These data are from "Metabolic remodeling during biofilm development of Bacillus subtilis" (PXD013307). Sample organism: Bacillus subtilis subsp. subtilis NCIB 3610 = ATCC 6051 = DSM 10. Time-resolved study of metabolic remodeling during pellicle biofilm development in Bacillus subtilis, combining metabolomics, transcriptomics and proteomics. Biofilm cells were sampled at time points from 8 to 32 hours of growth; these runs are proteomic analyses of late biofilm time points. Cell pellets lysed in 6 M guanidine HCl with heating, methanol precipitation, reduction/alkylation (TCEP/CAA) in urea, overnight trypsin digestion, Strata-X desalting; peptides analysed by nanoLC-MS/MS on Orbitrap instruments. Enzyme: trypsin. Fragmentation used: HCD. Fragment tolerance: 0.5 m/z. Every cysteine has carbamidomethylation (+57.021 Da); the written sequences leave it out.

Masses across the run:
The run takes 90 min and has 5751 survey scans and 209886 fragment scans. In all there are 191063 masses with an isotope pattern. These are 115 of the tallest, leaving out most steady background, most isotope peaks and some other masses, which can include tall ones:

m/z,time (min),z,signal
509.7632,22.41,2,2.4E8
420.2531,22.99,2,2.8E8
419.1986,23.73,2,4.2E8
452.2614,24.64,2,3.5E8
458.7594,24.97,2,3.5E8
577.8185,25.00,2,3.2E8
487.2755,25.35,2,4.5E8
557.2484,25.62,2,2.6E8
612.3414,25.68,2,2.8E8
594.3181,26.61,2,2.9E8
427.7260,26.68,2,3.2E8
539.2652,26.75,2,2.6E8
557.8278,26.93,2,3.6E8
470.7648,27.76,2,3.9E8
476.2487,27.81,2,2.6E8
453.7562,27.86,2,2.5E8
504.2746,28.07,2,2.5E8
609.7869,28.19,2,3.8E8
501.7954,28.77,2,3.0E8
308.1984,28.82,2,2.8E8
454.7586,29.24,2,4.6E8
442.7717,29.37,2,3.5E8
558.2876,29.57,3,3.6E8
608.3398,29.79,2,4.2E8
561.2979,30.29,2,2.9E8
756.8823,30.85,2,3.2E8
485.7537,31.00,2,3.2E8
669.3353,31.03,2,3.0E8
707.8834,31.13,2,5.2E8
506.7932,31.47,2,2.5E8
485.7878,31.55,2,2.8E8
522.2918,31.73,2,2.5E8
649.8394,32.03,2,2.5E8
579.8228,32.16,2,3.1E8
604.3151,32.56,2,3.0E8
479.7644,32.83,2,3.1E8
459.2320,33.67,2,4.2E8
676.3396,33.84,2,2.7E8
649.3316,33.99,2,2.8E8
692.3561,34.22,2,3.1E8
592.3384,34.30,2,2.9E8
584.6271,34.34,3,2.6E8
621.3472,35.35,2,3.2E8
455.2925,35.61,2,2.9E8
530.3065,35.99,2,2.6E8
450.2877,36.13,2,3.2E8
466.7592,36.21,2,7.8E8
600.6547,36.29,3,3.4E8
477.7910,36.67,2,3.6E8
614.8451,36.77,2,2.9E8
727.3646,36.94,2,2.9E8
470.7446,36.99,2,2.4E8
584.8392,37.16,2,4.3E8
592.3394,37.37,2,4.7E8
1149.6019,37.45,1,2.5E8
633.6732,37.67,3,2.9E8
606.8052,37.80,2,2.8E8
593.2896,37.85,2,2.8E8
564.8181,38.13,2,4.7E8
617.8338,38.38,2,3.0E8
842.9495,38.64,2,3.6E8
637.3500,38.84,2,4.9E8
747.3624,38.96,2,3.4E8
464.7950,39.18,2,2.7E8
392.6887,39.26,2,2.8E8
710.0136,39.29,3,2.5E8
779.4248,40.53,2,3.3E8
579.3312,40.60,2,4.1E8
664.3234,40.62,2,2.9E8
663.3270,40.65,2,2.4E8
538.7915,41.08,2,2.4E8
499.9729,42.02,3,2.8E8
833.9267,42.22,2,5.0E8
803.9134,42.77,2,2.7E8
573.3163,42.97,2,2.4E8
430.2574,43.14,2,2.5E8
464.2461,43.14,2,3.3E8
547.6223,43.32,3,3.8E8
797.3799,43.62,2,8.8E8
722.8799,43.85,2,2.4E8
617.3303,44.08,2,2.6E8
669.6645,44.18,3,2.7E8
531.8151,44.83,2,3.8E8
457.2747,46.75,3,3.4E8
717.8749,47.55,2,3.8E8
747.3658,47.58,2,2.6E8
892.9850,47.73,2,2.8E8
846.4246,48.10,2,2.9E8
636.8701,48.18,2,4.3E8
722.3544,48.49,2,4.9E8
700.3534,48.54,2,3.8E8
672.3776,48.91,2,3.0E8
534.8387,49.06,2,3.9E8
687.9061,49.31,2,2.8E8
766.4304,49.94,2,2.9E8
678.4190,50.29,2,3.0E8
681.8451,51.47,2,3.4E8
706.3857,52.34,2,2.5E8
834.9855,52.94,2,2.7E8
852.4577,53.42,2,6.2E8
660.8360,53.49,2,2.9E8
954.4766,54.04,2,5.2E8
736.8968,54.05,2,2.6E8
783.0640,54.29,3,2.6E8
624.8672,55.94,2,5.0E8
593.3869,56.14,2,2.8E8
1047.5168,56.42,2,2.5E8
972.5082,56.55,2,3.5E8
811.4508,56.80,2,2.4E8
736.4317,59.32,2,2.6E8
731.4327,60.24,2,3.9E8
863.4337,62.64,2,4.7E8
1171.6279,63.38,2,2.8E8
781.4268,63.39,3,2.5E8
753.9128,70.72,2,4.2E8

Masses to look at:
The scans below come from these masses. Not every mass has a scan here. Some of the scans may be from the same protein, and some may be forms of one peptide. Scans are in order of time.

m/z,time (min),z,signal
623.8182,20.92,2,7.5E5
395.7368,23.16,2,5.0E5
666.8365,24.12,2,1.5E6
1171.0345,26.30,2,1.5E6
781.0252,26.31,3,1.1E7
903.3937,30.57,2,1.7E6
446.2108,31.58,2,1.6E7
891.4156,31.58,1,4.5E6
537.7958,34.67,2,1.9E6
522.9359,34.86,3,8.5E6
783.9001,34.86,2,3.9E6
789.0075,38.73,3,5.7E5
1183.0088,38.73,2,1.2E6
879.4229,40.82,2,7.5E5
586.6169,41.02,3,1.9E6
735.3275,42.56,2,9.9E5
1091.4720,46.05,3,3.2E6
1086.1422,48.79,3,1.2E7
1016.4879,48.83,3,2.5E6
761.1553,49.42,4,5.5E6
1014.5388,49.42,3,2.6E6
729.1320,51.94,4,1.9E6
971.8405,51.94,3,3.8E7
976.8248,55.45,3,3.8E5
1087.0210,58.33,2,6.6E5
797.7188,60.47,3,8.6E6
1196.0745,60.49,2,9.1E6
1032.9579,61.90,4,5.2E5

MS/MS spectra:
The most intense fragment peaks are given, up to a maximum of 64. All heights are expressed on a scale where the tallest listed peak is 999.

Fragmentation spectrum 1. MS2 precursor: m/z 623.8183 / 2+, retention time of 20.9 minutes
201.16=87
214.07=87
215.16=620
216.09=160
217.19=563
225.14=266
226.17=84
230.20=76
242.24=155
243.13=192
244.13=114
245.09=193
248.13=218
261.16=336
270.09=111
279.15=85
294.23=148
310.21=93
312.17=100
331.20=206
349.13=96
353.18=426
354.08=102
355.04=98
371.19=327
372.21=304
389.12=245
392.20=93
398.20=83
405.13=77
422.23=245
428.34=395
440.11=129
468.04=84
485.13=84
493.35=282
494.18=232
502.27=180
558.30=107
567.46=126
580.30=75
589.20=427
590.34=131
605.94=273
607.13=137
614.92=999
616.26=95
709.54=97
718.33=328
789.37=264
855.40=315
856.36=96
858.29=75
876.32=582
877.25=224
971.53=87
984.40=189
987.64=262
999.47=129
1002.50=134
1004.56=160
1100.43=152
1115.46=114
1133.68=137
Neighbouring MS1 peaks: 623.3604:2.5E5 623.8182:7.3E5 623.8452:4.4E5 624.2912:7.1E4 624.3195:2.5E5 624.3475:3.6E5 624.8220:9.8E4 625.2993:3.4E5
Assigned peaks: 261.16 -> y2, 389.12 -> y3, 502.27 -> y4, 589.20 -> y5, 718.33 -> y6, 789.37 -> y7, 876.32 -> y8, 1004.56 -> y9, 243.13 -> b2, 371.19 -> b3, 1100.43 -> b10, 225.14 -> b2-H2O, 353.18 -> b3-H2O, 440.11 -> b4-H2O, 215.16 -> a2, 614.92 -> prec-H2O²⁺, 590.34 -> y5 13C, 877.25 -> y8 13C
Top candidate: ELQSAESIQNK
Chance of being right: 0.99
Other candidates: nothing close
Protein: Bacillopeptidase F (bpr, P16397)

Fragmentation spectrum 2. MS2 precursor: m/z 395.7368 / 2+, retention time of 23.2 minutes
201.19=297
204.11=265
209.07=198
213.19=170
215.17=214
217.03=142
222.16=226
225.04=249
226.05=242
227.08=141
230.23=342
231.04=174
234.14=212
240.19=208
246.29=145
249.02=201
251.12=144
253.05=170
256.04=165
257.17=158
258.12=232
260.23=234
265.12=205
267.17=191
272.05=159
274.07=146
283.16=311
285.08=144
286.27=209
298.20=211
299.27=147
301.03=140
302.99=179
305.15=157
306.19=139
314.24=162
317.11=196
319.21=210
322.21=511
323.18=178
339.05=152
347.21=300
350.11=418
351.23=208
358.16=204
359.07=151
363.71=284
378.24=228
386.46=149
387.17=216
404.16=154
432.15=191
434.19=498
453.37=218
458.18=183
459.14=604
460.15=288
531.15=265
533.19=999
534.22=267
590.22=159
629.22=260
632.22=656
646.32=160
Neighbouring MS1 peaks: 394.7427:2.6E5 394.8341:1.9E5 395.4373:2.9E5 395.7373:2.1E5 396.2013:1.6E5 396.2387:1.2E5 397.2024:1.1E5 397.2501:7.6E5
Assigned peaks: 260.23 -> y2, 347.21 -> y3, 434.19 -> y4, 533.19 -> y5, 632.22 -> y6, 258.12 -> b3, 531.15 -> b6, 230.23 -> a3, 534.22 -> y5 13C
Top candidate: SAVVSSLK
Chance of being right: 0.95
Other candidates: nothing close
Protein: Bacillopeptidase F (bpr, P16397)

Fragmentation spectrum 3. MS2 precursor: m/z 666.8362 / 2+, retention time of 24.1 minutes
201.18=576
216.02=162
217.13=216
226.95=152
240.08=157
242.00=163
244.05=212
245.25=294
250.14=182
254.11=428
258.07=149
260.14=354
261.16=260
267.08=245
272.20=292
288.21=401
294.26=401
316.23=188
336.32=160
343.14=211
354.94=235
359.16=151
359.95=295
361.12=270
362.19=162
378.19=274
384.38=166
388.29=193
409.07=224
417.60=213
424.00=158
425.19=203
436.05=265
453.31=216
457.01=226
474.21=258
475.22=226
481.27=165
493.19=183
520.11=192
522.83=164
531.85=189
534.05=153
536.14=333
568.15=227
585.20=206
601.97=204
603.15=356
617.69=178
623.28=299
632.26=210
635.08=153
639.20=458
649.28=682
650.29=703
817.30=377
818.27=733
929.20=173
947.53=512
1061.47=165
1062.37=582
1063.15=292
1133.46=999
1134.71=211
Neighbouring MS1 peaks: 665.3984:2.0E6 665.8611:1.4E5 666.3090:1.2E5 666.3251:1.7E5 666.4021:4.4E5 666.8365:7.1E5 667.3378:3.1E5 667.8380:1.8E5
Assigned peaks: 260.14 -> y2, 359.16 -> y3, 474.21 -> y4, 817.30 -> y7, 1061.47 -> y9, 201.18 -> b2, 272.20 -> b3, 603.15 -> b6, 254.11 -> b3-H2O, 244.05 -> a3, 585.20 -> b6-H2O or y5-NH3
Top candidate: VTADESQQDVLK
Chance of being right: 0.99
Other candidates: nothing close
Protein: Bacillopeptidase F (bpr, P16397)

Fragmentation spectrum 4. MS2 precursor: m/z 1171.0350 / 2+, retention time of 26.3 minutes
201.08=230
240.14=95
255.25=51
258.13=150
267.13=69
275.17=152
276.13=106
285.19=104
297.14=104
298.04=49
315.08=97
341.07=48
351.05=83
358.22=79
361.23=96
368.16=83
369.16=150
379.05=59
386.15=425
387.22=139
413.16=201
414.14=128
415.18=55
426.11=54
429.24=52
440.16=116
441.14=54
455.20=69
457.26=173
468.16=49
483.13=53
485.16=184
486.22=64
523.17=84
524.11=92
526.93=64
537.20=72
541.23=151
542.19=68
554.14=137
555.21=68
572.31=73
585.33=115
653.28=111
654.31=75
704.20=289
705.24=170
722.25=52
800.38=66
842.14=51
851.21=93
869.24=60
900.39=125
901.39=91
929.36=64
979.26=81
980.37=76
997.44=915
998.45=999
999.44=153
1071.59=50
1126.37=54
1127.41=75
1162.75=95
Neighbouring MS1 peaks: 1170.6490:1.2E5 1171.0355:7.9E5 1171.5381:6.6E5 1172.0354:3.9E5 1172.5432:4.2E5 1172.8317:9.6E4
Assigned peaks: 276.13 -> y2, 413.16 -> y3, 541.23 -> y4, 704.20 -> y5, 900.39 -> y7, 997.44 -> y8, 201.08 -> b2, 386.15 -> b4, 485.16 -> b5, 572.31 -> b6, 800.38 -> b8, 523.17 -> y4-H2O, 524.11 -> y4-NH3, 240.14 -> b3-H2O, 368.16 -> b4-H2O, 369.16 -> b4-NH3, 468.16 -> b5-NH3, 554.14 -> b6-H2O, 653.28 -> b7-H2O, 358.22 -> a4, 457.26 -> a5, 258.13 -> b3 or y2-H2O, 387.22 -> b4 13C, 486.22 -> b5 13C, 542.19 -> y4 13C, 705.24 -> y5 13C, 901.39 -> y7 13C
Top candidate: AEGQVSVEGDDQEPPVYQHEK
Chance of being right: 0.99
Other candidates: nothing close
Protein: Bacillopeptidase F (bpr, P16397)

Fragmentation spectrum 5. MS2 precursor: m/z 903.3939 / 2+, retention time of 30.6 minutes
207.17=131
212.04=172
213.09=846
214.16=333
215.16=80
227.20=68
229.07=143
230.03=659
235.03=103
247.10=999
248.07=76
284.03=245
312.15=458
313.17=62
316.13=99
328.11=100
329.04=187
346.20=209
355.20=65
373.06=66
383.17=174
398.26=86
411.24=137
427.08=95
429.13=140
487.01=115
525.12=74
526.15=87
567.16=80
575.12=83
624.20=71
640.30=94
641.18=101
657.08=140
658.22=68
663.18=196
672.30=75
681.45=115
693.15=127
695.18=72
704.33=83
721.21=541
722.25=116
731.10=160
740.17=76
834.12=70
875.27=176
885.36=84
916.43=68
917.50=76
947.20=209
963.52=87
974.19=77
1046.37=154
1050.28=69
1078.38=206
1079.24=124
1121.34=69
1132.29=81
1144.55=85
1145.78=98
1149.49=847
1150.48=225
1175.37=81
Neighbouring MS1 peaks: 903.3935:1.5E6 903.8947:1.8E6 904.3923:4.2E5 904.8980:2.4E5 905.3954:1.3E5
Assigned peaks: 247.10 -> y2, 346.20 -> y3, 657.08 -> y6, 316.13 -> b3, 373.06 -> b4, 487.01 -> b5, 721.21 -> b7, 947.20 -> b9, 1078.38 -> b10, 1149.49 -> b11, 681.45 -> b13²⁺, 229.07 -> y2-H2O, 230.03 -> y2-NH3, 328.11 -> y3-H2O, 329.04 -> y3-NH3, 427.08 -> y4-H2O, 640.30 -> y6-NH3, 355.20 -> b4-H2O, 567.16 -> b6-NH3, 704.33 -> b7-NH3, 1132.29 -> b11-NH3, 693.15 -> a7, 1050.28 -> a10, 1121.34 -> a11, 658.22 -> y6 13C, 722.25 -> b7 13C, 1079.24 -> b10 13C, 1150.48 -> b11 13C
Top candidate: DAEGNPHPEMAPDVVNN
Chance of being right: 0.99
Other candidates: nothing close
Protein: Bacillopeptidase F (bpr, P16397)

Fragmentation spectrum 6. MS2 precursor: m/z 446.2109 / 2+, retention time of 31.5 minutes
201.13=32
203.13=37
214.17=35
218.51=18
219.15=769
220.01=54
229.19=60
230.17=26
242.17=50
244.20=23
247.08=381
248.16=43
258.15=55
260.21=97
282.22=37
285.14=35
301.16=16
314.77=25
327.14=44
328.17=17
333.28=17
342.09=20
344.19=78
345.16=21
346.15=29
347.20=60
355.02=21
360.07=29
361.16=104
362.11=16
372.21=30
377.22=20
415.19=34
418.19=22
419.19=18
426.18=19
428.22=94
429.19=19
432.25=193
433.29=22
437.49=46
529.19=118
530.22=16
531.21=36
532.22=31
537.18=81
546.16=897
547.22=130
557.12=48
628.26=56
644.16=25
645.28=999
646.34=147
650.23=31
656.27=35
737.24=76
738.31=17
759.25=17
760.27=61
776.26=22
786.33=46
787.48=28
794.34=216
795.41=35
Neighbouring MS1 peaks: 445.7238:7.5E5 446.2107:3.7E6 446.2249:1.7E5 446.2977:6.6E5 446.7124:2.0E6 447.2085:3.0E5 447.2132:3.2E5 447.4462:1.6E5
Assigned peaks: 361.16 -> y2, 432.25 -> y3, 546.16 -> y4, 645.28 -> y5, 776.26 -> y6, 247.08 -> b2, 346.15 -> b3, 531.21 -> b5, 344.19 -> y2-NH3, 415.19 -> y3-NH3, 529.19 -> y4-NH3, 628.26 -> y5-NH3, 219.15 -> a2, 362.11 -> y2 13C, 433.29 -> y3 13C, 530.22 -> y4-NH3 13C, 547.22 -> y4 13C, 646.34 -> y5 13C
Top candidate: DMVNAWR
Chance of being right: 0.99
Other candidates: nothing close
Protein: Bacillopeptidase F (bpr, P16397)

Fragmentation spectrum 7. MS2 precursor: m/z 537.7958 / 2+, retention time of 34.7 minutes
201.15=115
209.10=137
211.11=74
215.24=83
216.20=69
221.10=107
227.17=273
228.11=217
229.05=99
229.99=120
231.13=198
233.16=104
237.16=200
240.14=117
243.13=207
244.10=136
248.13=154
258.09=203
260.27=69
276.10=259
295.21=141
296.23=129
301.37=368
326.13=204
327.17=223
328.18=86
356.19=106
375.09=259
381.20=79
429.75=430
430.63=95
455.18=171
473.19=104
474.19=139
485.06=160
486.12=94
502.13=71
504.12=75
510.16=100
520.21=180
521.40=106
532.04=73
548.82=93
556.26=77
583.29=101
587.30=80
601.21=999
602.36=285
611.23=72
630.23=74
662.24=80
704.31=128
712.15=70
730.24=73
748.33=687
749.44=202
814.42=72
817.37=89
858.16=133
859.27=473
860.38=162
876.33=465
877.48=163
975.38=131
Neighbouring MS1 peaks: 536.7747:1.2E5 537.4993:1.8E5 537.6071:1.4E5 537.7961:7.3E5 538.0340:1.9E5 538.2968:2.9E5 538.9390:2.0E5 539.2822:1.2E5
Assigned peaks: 276.10 -> y2, 375.09 -> y3, 504.12 -> y4, 601.21 -> y5, 301.37 -> y5²⁺, 748.33 -> y6, 876.33 -> y7, 975.38 -> y8, 327.17 -> b3, 474.19 -> b4, 258.09 -> y2-H2O, 730.24 -> y6-H2O, 429.75 -> y7-H2O²⁺, 602.36 -> y5 13C, 749.44 -> y6 13C, 877.48 -> y7 13C
Top candidate: VVQFPEVEK
Chance of being right: 0.99
Other candidates: nothing close
Protein: Bacillopeptidase F (bpr, P16397)

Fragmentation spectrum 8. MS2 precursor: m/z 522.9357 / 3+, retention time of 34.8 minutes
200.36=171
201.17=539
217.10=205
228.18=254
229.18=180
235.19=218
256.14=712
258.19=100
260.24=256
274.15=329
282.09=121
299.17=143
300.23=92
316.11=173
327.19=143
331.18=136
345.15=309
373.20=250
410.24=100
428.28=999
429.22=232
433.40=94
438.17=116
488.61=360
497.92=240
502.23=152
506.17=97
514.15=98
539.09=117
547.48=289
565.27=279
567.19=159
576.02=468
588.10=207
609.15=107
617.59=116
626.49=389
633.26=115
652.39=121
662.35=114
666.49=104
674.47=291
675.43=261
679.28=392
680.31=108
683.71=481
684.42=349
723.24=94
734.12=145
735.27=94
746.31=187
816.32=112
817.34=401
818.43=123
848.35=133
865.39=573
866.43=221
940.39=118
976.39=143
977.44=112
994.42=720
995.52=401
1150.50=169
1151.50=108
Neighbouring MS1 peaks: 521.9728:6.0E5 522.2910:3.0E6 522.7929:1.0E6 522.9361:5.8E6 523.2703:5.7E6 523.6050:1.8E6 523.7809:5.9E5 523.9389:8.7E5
Assigned peaks: 260.24 -> y2, 331.18 -> y3, 428.28 -> y4, 565.27 -> y5, 679.28 -> y6, 865.39 -> y7, 433.40 -> y7²⁺, 994.42 -> y8, 497.92 -> y8²⁺, 547.48 -> y9²⁺, 1150.50 -> y10, 576.02 -> y10²⁺, 626.49 -> y11²⁺, 683.71 -> y12²⁺, 201.17 -> b2, 316.11 -> b3, 410.24 -> y4-H2O, 848.35 -> y7-NH3, 976.39 -> y8-H2O, 429.22 -> y4 13C, 680.31 -> y6 13C, 866.43 -> y7 13C, 977.44 -> y8-H2O 13C, 995.52 -> y8 13C, 1151.50 -> y10 13C
Top candidate: SIDTGVEWNHPALK
Chance of being right: 0.99
Other candidates: nothing close
Protein: Bacillopeptidase F (bpr, P16397)

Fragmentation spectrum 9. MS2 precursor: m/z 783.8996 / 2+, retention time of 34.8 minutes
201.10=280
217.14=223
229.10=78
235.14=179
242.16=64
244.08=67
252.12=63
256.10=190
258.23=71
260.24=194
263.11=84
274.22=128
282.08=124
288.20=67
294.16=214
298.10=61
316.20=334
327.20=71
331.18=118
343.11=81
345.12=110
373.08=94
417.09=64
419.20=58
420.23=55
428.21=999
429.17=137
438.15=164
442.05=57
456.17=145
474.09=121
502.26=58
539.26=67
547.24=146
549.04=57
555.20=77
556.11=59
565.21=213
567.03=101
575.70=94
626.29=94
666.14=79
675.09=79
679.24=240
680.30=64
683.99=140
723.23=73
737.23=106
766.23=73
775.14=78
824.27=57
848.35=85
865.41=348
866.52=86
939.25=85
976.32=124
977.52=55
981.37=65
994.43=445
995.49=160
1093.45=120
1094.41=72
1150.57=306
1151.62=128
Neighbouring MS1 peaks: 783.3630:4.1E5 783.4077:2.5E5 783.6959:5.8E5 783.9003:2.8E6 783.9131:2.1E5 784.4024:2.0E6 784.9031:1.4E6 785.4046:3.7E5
Same neutral mass as scan 8, at another charge and at about the same time. Recurring here: scan 8's y5, y6, y7, y8, y10, y10²⁺, y11²⁺ and y12²⁺.
Assigned peaks: 260.24 -> y2, 331.18 -> y3, 428.21 -> y4, 565.21 -> y5, 679.24 -> y6, 865.41 -> y7, 994.43 -> y8, 1093.45 -> y9, 1150.57 -> y10, 575.70 -> y10²⁺, 626.29 -> y11²⁺, 683.99 -> y12²⁺, 201.10 -> b2, 316.20 -> b3, 417.09 -> b4, 474.09 -> b5, 242.16 -> y2-H2O, 848.35 -> y7-NH3, 298.10 -> b3-H2O, 456.17 -> b5-H2O, 555.20 -> b6-H2O, 288.20 -> a3, 547.24 -> y5-H2O or y9²⁺, 429.17 -> y4 13C, 680.30 -> y6 13C, 866.52 -> y7 13C, 995.49 -> y8 13C, 1094.41 -> y9 13C, 1151.62 -> y10 13C
Top candidate: SIDTGVEWNHPALK
Chance of being right: 0.99
Other candidates: nothing close
Protein: Bacillopeptidase F (bpr, P16397)

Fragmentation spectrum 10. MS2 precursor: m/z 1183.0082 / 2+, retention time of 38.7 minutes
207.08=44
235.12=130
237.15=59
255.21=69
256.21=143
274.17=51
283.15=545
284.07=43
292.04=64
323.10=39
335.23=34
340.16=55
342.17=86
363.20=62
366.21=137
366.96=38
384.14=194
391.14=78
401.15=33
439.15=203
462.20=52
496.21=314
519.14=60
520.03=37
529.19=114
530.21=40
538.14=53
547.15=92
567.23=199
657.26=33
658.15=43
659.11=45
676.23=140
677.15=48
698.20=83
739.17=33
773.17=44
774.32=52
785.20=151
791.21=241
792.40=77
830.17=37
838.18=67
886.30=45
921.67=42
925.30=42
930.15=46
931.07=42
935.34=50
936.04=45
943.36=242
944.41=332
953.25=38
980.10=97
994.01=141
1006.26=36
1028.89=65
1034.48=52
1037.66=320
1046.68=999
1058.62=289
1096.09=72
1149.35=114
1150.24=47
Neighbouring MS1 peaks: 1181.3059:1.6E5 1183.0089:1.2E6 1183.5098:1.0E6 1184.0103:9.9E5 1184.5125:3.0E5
Assigned peaks: 342.17 -> y3, 439.15 -> y4, 496.21 -> y5, 567.23 -> y6, 698.20 -> y7, 785.20 -> y8, 886.30 -> y9, 943.36 -> y10, 1046.68 -> y20²⁺, 1096.09 -> y21²⁺, 274.17 -> b3, 657.26 -> b7, 925.30 -> y10-H2O, 1037.66 -> y20-H2O²⁺, 256.21 -> b3-H2O, 538.14 -> b6-H2O
Top candidate: SSVPGQTYEDGWDGTSMAGPHVS
Chance of being right: 0.99
Other candidates: nothing close
Protein: Bacillopeptidase F (bpr, P16397)

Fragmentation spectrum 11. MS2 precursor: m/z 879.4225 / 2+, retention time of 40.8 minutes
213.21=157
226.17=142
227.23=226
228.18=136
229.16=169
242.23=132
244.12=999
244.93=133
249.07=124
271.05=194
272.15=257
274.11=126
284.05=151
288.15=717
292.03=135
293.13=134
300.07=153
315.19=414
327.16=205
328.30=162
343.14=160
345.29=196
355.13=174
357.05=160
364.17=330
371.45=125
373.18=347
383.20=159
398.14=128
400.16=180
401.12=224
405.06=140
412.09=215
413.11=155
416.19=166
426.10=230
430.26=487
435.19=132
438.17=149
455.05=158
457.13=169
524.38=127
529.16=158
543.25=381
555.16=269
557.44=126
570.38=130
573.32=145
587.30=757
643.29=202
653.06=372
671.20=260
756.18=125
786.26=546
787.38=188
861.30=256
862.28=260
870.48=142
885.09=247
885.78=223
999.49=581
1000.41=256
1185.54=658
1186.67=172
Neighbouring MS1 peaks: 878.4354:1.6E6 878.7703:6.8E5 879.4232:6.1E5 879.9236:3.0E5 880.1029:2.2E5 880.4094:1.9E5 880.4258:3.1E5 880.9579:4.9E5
Assigned peaks: 244.12 -> y2, 315.19 -> y3, 430.26 -> y4, 543.25 -> y5, 671.20 -> y6, 786.26 -> y7, 999.49 -> y9, 1185.54 -> y10, 288.15 -> b3, 345.29 -> b4, 573.32 -> b6, 226.17 -> y2-H2O, 412.09 -> y4-H2O, 327.16 -> b4-H2O, 426.10 -> b5-H2O, 555.16 -> b6-H2O, 416.19 -> a5, 870.48 -> prec-H2O²⁺, 787.38 -> y7 13C, 1000.41 -> y9 13C, 1186.67 -> y10 13C
Top candidate: ATDGVEWNVDQIDAPK
Chance of being right: 0.99
Other candidates: nothing close
Protein: Bacillopeptidase F (bpr, P16397)

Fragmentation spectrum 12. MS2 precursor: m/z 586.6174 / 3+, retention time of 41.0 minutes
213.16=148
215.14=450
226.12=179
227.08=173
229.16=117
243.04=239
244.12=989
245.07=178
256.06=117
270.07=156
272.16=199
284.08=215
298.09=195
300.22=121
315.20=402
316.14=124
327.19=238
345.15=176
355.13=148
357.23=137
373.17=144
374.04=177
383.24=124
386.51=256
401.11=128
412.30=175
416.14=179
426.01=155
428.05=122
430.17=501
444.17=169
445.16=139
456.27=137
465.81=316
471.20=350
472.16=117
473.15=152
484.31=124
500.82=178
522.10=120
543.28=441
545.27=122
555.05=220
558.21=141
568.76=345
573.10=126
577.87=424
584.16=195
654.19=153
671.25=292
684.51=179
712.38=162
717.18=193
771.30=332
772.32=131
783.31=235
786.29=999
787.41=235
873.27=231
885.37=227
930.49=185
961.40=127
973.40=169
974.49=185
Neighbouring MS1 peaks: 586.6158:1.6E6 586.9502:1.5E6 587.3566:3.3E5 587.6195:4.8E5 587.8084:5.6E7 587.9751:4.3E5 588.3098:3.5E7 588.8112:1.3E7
The same neutral mass as scan 11, at another charge and at about the same time. Recurring here: that scan's b4, b6, y2, y3, y4, y5, y6 and y7.
Assigned peaks: 244.12 -> y2, 315.20 -> y3, 430.17 -> y4, 543.28 -> y5, 671.25 -> y6, 786.29 -> y7, 885.37 -> y8, 345.15 -> b4, 444.17 -> b5, 573.10 -> b6, 873.27 -> b8, 226.12 -> y2-H2O, 298.09 -> y3-NH3, 270.07 -> b3-H2O, 416.14 -> a5, 787.41 -> y7 13C
Top candidate: ATDGVEWNVDQIDAPK
Chance of being right: 0.99
Other candidates: nothing close
Protein: Bacillopeptidase F (bpr, P16397)

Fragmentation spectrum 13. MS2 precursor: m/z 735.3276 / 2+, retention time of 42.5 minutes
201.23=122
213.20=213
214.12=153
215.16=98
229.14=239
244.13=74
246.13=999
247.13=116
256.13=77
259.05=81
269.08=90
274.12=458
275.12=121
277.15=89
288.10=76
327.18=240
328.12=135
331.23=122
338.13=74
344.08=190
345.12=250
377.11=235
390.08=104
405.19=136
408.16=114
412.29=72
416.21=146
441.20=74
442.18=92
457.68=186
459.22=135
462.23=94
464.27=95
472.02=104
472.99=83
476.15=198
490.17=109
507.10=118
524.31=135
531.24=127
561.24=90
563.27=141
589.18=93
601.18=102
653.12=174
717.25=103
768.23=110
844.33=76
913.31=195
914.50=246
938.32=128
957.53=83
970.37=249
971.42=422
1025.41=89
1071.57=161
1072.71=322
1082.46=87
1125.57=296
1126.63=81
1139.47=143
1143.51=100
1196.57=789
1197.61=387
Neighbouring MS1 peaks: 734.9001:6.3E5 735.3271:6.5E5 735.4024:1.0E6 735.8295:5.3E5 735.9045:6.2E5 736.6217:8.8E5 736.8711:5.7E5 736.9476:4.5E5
Assigned peaks: 338.13 -> y2, 524.31 -> y3, 653.12 -> y4, 768.23 -> y5, 441.20 -> y6²⁺, 938.32 -> y7, 1025.41 -> y8, 1082.46 -> y9, 1139.47 -> y10, 1196.57 -> y11, 274.12 -> b2, 331.23 -> b3, 589.18 -> b7, 256.13 -> b2-H2O, 246.13 -> a2, 1197.61 -> y11 13C
Top candidate: SWGGGSGLDEWYR
Chance of being right: 0.99
Other candidates: nothing close
Protein: Bacillopeptidase F (bpr, P16397)

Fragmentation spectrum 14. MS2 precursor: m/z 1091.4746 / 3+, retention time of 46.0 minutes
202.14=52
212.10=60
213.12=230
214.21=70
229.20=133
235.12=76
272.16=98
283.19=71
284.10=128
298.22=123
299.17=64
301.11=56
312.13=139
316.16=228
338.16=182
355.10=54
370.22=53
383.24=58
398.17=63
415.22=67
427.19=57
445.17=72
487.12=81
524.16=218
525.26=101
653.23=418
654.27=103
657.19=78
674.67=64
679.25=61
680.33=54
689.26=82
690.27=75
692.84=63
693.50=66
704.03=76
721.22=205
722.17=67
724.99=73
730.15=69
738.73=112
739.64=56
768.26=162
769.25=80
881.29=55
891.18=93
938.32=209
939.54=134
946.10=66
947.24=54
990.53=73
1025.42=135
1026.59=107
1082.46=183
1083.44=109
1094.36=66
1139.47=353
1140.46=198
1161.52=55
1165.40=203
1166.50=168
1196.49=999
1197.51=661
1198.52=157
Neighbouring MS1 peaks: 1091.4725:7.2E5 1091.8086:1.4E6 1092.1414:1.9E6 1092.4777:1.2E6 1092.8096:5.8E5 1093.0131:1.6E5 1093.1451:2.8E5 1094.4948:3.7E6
Relative to scan 5, this peptide measures about 1466.63 Da heavier. Shared peaks include scan 5's b3, b5 and b7.
Assigned peaks: 338.16 -> y2, 524.16 -> y3, 653.23 -> y4, 768.26 -> y5, 881.29 -> y6, 938.32 -> y7, 1025.42 -> y8, 1082.46 -> y9, 1139.47 -> y10, 1196.49 -> y11, 316.16 -> b3, 487.12 -> b5, 721.22 -> b7, 1094.36 -> b10, 1165.40 -> b11, 689.26 -> b13²⁺, 738.73 -> b14²⁺, 946.10 -> b18²⁺, 355.10 -> b4-H2O, 525.26 -> y3 13C, 654.27 -> y4 13C, 722.17 -> b7 13C, 769.25 -> y5 13C, 1026.59 -> y8 13C, 1083.44 -> y9 13C, 1140.46 -> y10 13C, 1166.50 -> b11 13C, 1197.51 -> y11 13C
Top candidate: DAEGNPHPEM[Oxidation]APDVVNNSWGGGSGLDEWYR
Chance of being right: 0.99
Other candidates: nothing close
Protein: Bacillopeptidase F (bpr, P16397)

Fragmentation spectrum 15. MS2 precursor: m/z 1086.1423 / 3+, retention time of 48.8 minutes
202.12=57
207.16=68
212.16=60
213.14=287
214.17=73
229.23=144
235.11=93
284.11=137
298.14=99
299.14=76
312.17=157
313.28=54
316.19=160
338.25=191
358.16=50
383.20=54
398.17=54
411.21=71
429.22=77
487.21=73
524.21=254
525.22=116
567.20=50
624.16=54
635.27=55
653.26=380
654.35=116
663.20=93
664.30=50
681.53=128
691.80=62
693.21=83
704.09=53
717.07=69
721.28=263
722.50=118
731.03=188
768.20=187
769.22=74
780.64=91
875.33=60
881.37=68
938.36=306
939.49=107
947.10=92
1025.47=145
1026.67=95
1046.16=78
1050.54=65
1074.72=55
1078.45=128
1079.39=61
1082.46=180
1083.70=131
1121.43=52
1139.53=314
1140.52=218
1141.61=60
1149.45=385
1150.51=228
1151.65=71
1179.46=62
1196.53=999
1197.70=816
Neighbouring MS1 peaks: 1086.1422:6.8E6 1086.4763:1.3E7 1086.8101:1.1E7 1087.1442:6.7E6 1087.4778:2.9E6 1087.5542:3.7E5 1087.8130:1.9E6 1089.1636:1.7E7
Relative to scan 14, the neutral mass is about 16.00 Da lighter. Shared peaks include scan 14's y4, y5, y6, y7, y8, y9, y10 and y11. Shifted by that mass, divided by the ion's charge: that scan's b10 to 1078.45, b11 to 1149.45, b13²⁺ to 681.53, b14²⁺ to 731.03.
Assigned peaks: 338.25 -> y2, 524.21 -> y3, 653.26 -> y4, 768.20 -> y5, 881.37 -> y6, 938.36 -> y7, 1025.47 -> y8, 1082.46 -> y9, 1139.53 -> y10, 1196.53 -> y11, 691.80 -> y12²⁺, 316.19 -> b3, 487.21 -> b5, 721.28 -> b7, 1078.45 -> b10, 1149.45 -> b11, 681.53 -> b13²⁺, 731.03 -> b14²⁺, 780.64 -> b15²⁺, 635.27 -> y4-H2O, 298.14 -> b3-H2O, 567.20 -> b6-NH3, 525.22 -> y3 13C, 654.35 -> y4 13C, 769.22 -> y5 13C, 939.49 -> y7 13C, 1079.39 -> b10 13C, 1140.52 -> y10 13C, 1150.51 -> b11 13C, 1197.70 -> y11 13C
Top candidate: DAEGNPHPEMAPDVVNNSWGGGSGLDEWYR
Chance of being right: 0.99
Other candidates: nothing close
Protein: Bacillopeptidase F (bpr, P16397)

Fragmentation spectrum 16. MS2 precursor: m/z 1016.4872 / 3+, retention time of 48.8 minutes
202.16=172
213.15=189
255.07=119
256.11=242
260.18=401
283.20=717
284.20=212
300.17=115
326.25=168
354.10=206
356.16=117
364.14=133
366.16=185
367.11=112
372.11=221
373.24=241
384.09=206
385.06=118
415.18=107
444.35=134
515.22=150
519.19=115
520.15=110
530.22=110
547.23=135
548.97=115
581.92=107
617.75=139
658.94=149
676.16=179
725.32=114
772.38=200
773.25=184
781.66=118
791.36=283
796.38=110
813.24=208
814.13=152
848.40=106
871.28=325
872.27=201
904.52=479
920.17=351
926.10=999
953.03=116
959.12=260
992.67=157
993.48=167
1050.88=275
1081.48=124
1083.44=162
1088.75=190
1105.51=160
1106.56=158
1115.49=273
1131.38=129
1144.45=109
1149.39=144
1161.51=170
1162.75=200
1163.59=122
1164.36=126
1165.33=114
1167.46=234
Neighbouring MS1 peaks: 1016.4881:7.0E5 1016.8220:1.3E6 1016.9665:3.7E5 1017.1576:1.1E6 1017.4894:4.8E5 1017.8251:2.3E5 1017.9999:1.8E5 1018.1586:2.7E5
Assigned peaks: 260.18 -> y2, 373.24 -> y3, 444.35 -> y4, 515.22 -> y5, 772.38 -> y8, 1162.75 -> y12, 581.92 -> y12²⁺, 992.67 -> y20²⁺, 256.11 -> b3-H2O, 871.28 -> y18²⁺ or y9, 1163.59 -> y12 13C
Top candidate: SSVPGQTYEDGWDGTSM[Oxidation]AGPHVSAVAALLK
Chance of being right: 0.90
Other candidates: nothing close
Protein: Bacillopeptidase F (bpr, P16397)

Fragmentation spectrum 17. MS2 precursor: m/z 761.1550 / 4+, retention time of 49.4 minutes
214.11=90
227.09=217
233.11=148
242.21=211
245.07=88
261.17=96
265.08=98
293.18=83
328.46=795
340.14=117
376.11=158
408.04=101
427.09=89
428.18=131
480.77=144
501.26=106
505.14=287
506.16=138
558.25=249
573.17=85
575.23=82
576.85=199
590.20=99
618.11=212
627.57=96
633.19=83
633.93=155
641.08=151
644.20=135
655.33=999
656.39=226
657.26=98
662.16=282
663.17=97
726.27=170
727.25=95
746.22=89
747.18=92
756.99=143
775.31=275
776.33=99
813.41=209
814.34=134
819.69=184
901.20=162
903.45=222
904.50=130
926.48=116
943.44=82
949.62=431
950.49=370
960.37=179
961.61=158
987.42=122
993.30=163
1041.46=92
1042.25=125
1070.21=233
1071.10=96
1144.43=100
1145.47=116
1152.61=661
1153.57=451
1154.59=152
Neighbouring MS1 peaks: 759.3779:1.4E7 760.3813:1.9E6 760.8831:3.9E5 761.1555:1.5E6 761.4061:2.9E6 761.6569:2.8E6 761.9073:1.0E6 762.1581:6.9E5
Assigned peaks: 501.26 -> y4, 558.25 -> y5, 655.33 -> y6, 328.46 -> y6²⁺, 726.27 -> y7, 813.41 -> y8, 926.48 -> y9, 1152.61 -> y11, 576.85 -> y11²⁺, 819.69 -> y15²⁺, 901.20 -> y16²⁺, 949.62 -> y17²⁺, 1041.46 -> y19²⁺, 1070.21 -> y20²⁺, 242.21 -> b2, 428.18 -> b4, 575.23 -> b5, 775.31 -> b7, 903.45 -> b8, 960.37 -> b9, 480.77 -> b9²⁺, 943.44 -> b9-NH3, 214.11 -> a2, 656.39 -> y6 13C, 727.25 -> y7 13C, 776.33 -> b7 13C, 814.34 -> y8 13C, 904.50 -> b8 13C, 1153.57 -> y11 13C
Top candidate: KLADFSLQGPSPYDEIKPEISAPGVNIR
Chance of being right: 0.99
Other candidates: nothing close
Protein: Bacillopeptidase F (bpr, P16397)

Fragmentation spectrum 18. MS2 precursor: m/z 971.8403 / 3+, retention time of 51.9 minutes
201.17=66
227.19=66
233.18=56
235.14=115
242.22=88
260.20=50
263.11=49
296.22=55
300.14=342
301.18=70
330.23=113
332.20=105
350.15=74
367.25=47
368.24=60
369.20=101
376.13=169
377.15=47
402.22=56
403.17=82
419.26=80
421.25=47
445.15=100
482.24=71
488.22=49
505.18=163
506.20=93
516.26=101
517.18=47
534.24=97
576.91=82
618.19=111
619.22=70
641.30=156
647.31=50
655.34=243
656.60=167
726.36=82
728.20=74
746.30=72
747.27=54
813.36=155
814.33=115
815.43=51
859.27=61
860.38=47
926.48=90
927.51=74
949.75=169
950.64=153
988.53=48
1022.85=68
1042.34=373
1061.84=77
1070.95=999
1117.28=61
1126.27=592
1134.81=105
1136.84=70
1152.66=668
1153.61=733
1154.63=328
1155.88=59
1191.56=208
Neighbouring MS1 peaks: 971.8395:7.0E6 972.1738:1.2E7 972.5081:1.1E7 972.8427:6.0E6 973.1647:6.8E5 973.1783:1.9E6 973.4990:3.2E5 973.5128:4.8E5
Against scan 17, this peptide measures about 128.09 Da lighter. The peaks in common include scan 17's y6, y7, y8, y9, y11, y11²⁺ and y17²⁺. Shifted by that mass: scan 17's b4 to 300.14 (b3 here), b7 to 647.31 (b6 here).
Assigned peaks: 402.22 -> y3, 655.34 -> y6, 726.36 -> y7, 813.36 -> y8, 926.48 -> y9, 1152.66 -> y11, 576.91 -> y11²⁺, 949.75 -> y17²⁺, 300.14 -> b3, 534.24 -> b5, 647.31 -> b6, 516.26 -> b5-H2O, 988.53 -> a10, 1042.34 -> b19-H2O²⁺ or b19-NH3²⁺, 517.18 -> b5-H2O 13C
Top candidate: LADFSLQGPSPYDEIKPEISAPGVNIR
Chance of being right: 0.90
Other candidates: nothing close
Protein: Bacillopeptidase F (bpr, P16397)

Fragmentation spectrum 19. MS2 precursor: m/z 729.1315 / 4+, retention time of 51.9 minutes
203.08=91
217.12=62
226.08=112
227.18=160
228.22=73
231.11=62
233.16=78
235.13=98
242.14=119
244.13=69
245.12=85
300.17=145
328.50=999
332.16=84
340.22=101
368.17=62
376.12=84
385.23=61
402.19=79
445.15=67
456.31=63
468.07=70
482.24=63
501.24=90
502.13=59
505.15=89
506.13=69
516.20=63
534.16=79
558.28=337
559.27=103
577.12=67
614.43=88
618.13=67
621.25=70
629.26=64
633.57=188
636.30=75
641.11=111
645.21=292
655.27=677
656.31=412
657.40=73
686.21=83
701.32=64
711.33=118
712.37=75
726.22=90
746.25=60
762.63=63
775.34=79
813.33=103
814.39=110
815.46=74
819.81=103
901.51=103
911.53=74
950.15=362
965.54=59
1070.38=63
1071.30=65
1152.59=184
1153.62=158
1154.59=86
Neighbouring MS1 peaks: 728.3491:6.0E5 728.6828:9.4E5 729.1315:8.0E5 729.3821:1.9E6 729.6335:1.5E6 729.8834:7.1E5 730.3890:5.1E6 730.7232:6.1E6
The same neutral mass as scan 18, in a different charge state and at about the same time. Shared peaks include that scan's b3, b5, y3, y6, y7, y8 and y11.
Assigned peaks: 402.19 -> y3, 501.24 -> y4, 558.28 -> y5, 655.27 -> y6, 328.50 -> y6²⁺, 726.22 -> y7, 813.33 -> y8, 1152.59 -> y11, 819.81 -> y15²⁺, 633.57 -> y17³⁺, 300.17 -> b3, 534.16 -> b5, 775.34 -> b7, 385.23 -> y3-NH3, 516.20 -> b5-H2O, 629.26 -> b6-H2O, 814.39 -> b8-H2O, 559.27 -> y5 13C, 815.46 -> b8-H2O 13C, 1153.62 -> y11 13C
Top candidate: LADFSLQGPSPYDEIKPEISAPGVNIR
Chance of being right: 0.99
Other candidates: nothing close
Protein: Bacillopeptidase F (bpr, P16397)

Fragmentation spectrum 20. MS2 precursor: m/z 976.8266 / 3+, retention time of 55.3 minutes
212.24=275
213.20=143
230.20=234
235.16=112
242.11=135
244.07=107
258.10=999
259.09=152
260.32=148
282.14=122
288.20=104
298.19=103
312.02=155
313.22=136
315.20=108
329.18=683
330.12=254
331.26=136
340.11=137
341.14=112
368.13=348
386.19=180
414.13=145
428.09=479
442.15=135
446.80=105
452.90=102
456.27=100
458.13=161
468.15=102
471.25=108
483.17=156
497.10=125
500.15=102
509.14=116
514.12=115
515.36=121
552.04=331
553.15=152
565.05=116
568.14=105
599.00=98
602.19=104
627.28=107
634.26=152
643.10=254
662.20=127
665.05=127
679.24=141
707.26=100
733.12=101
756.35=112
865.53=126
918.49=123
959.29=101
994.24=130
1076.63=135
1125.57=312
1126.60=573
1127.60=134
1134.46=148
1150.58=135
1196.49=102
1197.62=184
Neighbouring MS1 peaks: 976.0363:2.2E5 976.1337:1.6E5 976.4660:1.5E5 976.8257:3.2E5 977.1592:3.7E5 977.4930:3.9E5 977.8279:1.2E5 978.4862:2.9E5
Compared with scan 8, the neutral mass is about 1361.67 Da heavier. The peaks in common include that scan's y4, y6, y7 and y10.
Assigned peaks: 428.09 -> y4, 679.24 -> y6, 865.53 -> y7, 1150.58 -> y10, 1134.46 -> y22²⁺, 258.10 -> b2, 329.18 -> b3, 442.15 -> b4, 1125.57 -> b22²⁺, 242.11 -> y2-H2O, 230.20 -> a2, 918.49 -> y17²⁺ or b19²⁺, 1076.63 -> y21²⁺ or y9-NH3
Top candidate: AWALGYDGTGTVVASIDTGVEWNHPALK
Chance of being right: 0.99
Other candidates: nothing close
Protein: Bacillopeptidase F (bpr, P16397)

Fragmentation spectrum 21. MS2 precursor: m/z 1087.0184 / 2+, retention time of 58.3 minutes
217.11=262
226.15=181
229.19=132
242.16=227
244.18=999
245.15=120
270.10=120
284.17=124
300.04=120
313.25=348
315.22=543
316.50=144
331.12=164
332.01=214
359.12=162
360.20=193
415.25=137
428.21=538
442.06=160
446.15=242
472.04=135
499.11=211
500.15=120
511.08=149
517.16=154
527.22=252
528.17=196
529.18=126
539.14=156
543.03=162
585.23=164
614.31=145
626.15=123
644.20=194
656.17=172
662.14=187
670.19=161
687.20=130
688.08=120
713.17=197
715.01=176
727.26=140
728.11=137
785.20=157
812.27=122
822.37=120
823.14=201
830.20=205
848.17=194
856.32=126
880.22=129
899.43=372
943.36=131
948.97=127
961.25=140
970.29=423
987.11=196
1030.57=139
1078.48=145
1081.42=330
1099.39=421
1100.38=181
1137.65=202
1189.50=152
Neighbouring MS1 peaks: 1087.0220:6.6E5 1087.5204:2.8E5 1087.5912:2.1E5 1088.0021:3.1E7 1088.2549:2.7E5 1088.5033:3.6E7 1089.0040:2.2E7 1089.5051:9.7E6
Assigned peaks: 244.18 -> y2, 315.22 -> y3, 428.21 -> y4, 527.22 -> y5, 713.17 -> y6, 899.43 -> y8, 970.29 -> y9, 1099.39 -> y10, 217.11 -> b2, 332.01 -> b3, 446.15 -> b5, 662.14 -> b7, 848.17 -> b9, 961.25 -> b10, 226.15 -> y2-H2O, 644.20 -> b7-H2O, 830.20 -> b9-H2O, 943.36 -> b10-H2O, 1100.38 -> y10 13C
Top candidate: SEDGGTDADILEAGEWVLAPK
Chance of being right: 0.99
Other candidates: nothing close
Protein: Bacillopeptidase F (bpr, P16397)

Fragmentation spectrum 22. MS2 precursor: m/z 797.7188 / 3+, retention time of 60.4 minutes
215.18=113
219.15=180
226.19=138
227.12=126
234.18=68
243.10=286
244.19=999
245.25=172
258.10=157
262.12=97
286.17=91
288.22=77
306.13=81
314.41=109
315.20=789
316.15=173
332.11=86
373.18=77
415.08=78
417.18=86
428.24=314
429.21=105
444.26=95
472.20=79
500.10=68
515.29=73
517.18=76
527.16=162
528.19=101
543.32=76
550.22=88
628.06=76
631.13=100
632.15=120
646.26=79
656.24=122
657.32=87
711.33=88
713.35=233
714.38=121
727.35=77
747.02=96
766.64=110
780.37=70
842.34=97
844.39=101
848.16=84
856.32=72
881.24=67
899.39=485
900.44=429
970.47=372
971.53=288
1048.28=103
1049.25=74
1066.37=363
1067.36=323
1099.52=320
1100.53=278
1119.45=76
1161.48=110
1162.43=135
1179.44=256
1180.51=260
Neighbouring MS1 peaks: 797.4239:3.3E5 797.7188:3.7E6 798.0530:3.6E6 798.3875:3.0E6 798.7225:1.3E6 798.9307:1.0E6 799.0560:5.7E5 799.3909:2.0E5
Relative to scan 21, this peptide measures about 218.11 Da heavier. Recurring here: that scan's y2, y3, y4, y5, y6, y8, y9 and y10. Shifted by that mass: that scan's b9 to 1066.37 (b11 here), b10 to 1179.44 (b12 here).
Assigned peaks: 244.19 -> y2, 315.20 -> y3, 428.24 -> y4, 527.16 -> y5, 713.35 -> y6, 842.34 -> y7, 899.39 -> y8, 970.47 -> y9, 1099.52 -> y10, 219.15 -> b2, 306.13 -> b3, 1066.37 -> b11, 1179.44 -> b12, 711.33 -> b14²⁺, 747.02 -> b15²⁺, 226.19 -> y2-H2O, 288.22 -> b3-H2O, 417.18 -> b4-H2O, 646.26 -> b7-H2O, 550.22 -> b5 or y10²⁺, 429.21 -> y4 13C, 714.38 -> y6 13C, 971.53 -> y9 13C, 1100.53 -> y10 13C
Top candidate: AFSEDGGTDADILEAGEWVLAPK
Chance of being right: 0.99
Other candidates: nothing close
Protein: Bacillopeptidase F (bpr, P16397)

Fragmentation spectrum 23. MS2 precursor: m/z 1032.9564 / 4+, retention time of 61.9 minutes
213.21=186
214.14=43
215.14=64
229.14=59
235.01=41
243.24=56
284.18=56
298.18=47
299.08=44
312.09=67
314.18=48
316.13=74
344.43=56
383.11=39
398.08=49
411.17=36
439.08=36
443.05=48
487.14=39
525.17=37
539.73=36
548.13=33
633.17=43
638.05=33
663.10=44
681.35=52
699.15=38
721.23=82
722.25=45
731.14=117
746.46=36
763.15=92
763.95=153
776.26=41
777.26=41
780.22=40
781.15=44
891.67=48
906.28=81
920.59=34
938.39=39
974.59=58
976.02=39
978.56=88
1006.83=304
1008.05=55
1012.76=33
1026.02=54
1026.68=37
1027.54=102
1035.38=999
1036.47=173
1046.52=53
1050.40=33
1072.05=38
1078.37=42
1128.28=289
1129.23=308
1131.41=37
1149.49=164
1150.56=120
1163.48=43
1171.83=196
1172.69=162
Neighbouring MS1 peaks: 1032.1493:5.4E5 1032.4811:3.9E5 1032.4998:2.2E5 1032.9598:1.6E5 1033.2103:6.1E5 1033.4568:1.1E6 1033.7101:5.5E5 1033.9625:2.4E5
Compared with scan 15, this peptide measures about 872.39 Da heavier. The peaks in common include that scan's b3, b5, b7, b10, b11 and b14²⁺. Shifted by that mass, divided by the ion's charge: scan 15's y12²⁺ to 1128.28 (y19²⁺ here).
Assigned peaks: 776.26 -> y6, 906.28 -> y14²⁺, 1006.83 -> y17²⁺, 1035.38 -> y18²⁺, 1128.28 -> y19²⁺, 1171.83 -> y20²⁺, 316.13 -> b3, 487.14 -> b5, 721.23 -> b7, 1078.37 -> b10, 1149.49 -> b11, 731.14 -> b14²⁺, 298.18 -> b3-H2O, 722.25 -> b7 13C, 1150.56 -> b11 13C
Top candidate: DAEGNPHPEMAPDVVNNSWGGGSGLDEWYRDMVNAWR
Chance of being right: 0.99
Other candidates: nothing close
Protein: Bacillopeptidase F (bpr, P16397)

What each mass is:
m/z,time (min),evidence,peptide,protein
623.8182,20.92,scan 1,ELQSAESIQNK,bpr
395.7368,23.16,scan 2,SAVVSSLK,bpr
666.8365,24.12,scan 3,VTADESQQDVLK,bpr
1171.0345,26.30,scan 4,AEGQVSVEGDDQEPPVYQHEK,bpr
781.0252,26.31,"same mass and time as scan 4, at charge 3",AEGQVSVEGDDQEPPVYQHEK,bpr
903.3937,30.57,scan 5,DAEGNPHPEMAPDVVNN,bpr
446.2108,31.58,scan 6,DMVNAWR,bpr
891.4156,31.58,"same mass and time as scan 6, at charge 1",DMVNAWR,bpr
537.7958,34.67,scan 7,VVQFPEVEK,bpr
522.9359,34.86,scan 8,SIDTGVEWNHPALK,bpr
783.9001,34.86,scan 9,SIDTGVEWNHPALK,bpr
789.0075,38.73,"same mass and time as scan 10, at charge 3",SSVPGQTYEDGWDGTSMAGPHVS,bpr
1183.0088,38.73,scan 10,SSVPGQTYEDGWDGTSMAGPHVS,bpr
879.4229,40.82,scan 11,ATDGVEWNVDQIDAPK,bpr
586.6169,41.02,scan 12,ATDGVEWNVDQIDAPK,bpr
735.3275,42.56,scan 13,SWGGGSGLDEWYR,bpr
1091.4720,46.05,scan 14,DAEGNPHPEM[Oxidation]APDVVNNSWGGGSGLDEWYR,bpr
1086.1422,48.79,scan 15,DAEGNPHPEMAPDVVNNSWGGGSGLDEWYR,bpr
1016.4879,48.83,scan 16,SSVPGQTYEDGWDGTSM[Oxidation]AGPHVSAVAALLK,bpr
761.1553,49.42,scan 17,KLADFSLQGPSPYDEIKPEISAPGVNIR,bpr
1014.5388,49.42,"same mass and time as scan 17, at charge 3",KLADFSLQGPSPYDEIKPEISAPGVNIR,bpr
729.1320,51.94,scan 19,LADFSLQGPSPYDEIKPEISAPGVNIR,bpr
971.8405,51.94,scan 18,LADFSLQGPSPYDEIKPEISAPGVNIR,bpr
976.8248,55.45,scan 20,AWALGYDGTGTVVASIDTGVEWNHPALK,bpr
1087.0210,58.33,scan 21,SEDGGTDADILEAGEWVLAPK,bpr
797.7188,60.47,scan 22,AFSEDGGTDADILEAGEWVLAPK,bpr
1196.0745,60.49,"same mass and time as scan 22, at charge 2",AFSEDGGTDADILEAGEWVLAPK,bpr
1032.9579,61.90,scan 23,DAEGNPHPEMAPDVVNNSWGGGSGLDEWYRDMVNAWR,bpr

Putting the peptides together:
- Scans 1, 2, 3, 4, 5, 6, 7, 8, 9, 10, 11, 12, 13, 14, 15, 16, 17, 18, 19, 20, 21, 22 and 23: 19 peptides of Bacillopeptidase F (bpr, P16397). These scans cover residues 42-52, 106-125, 160-168, 195-238, 306-365, 409-466 and 522-542 of its 1433 residues.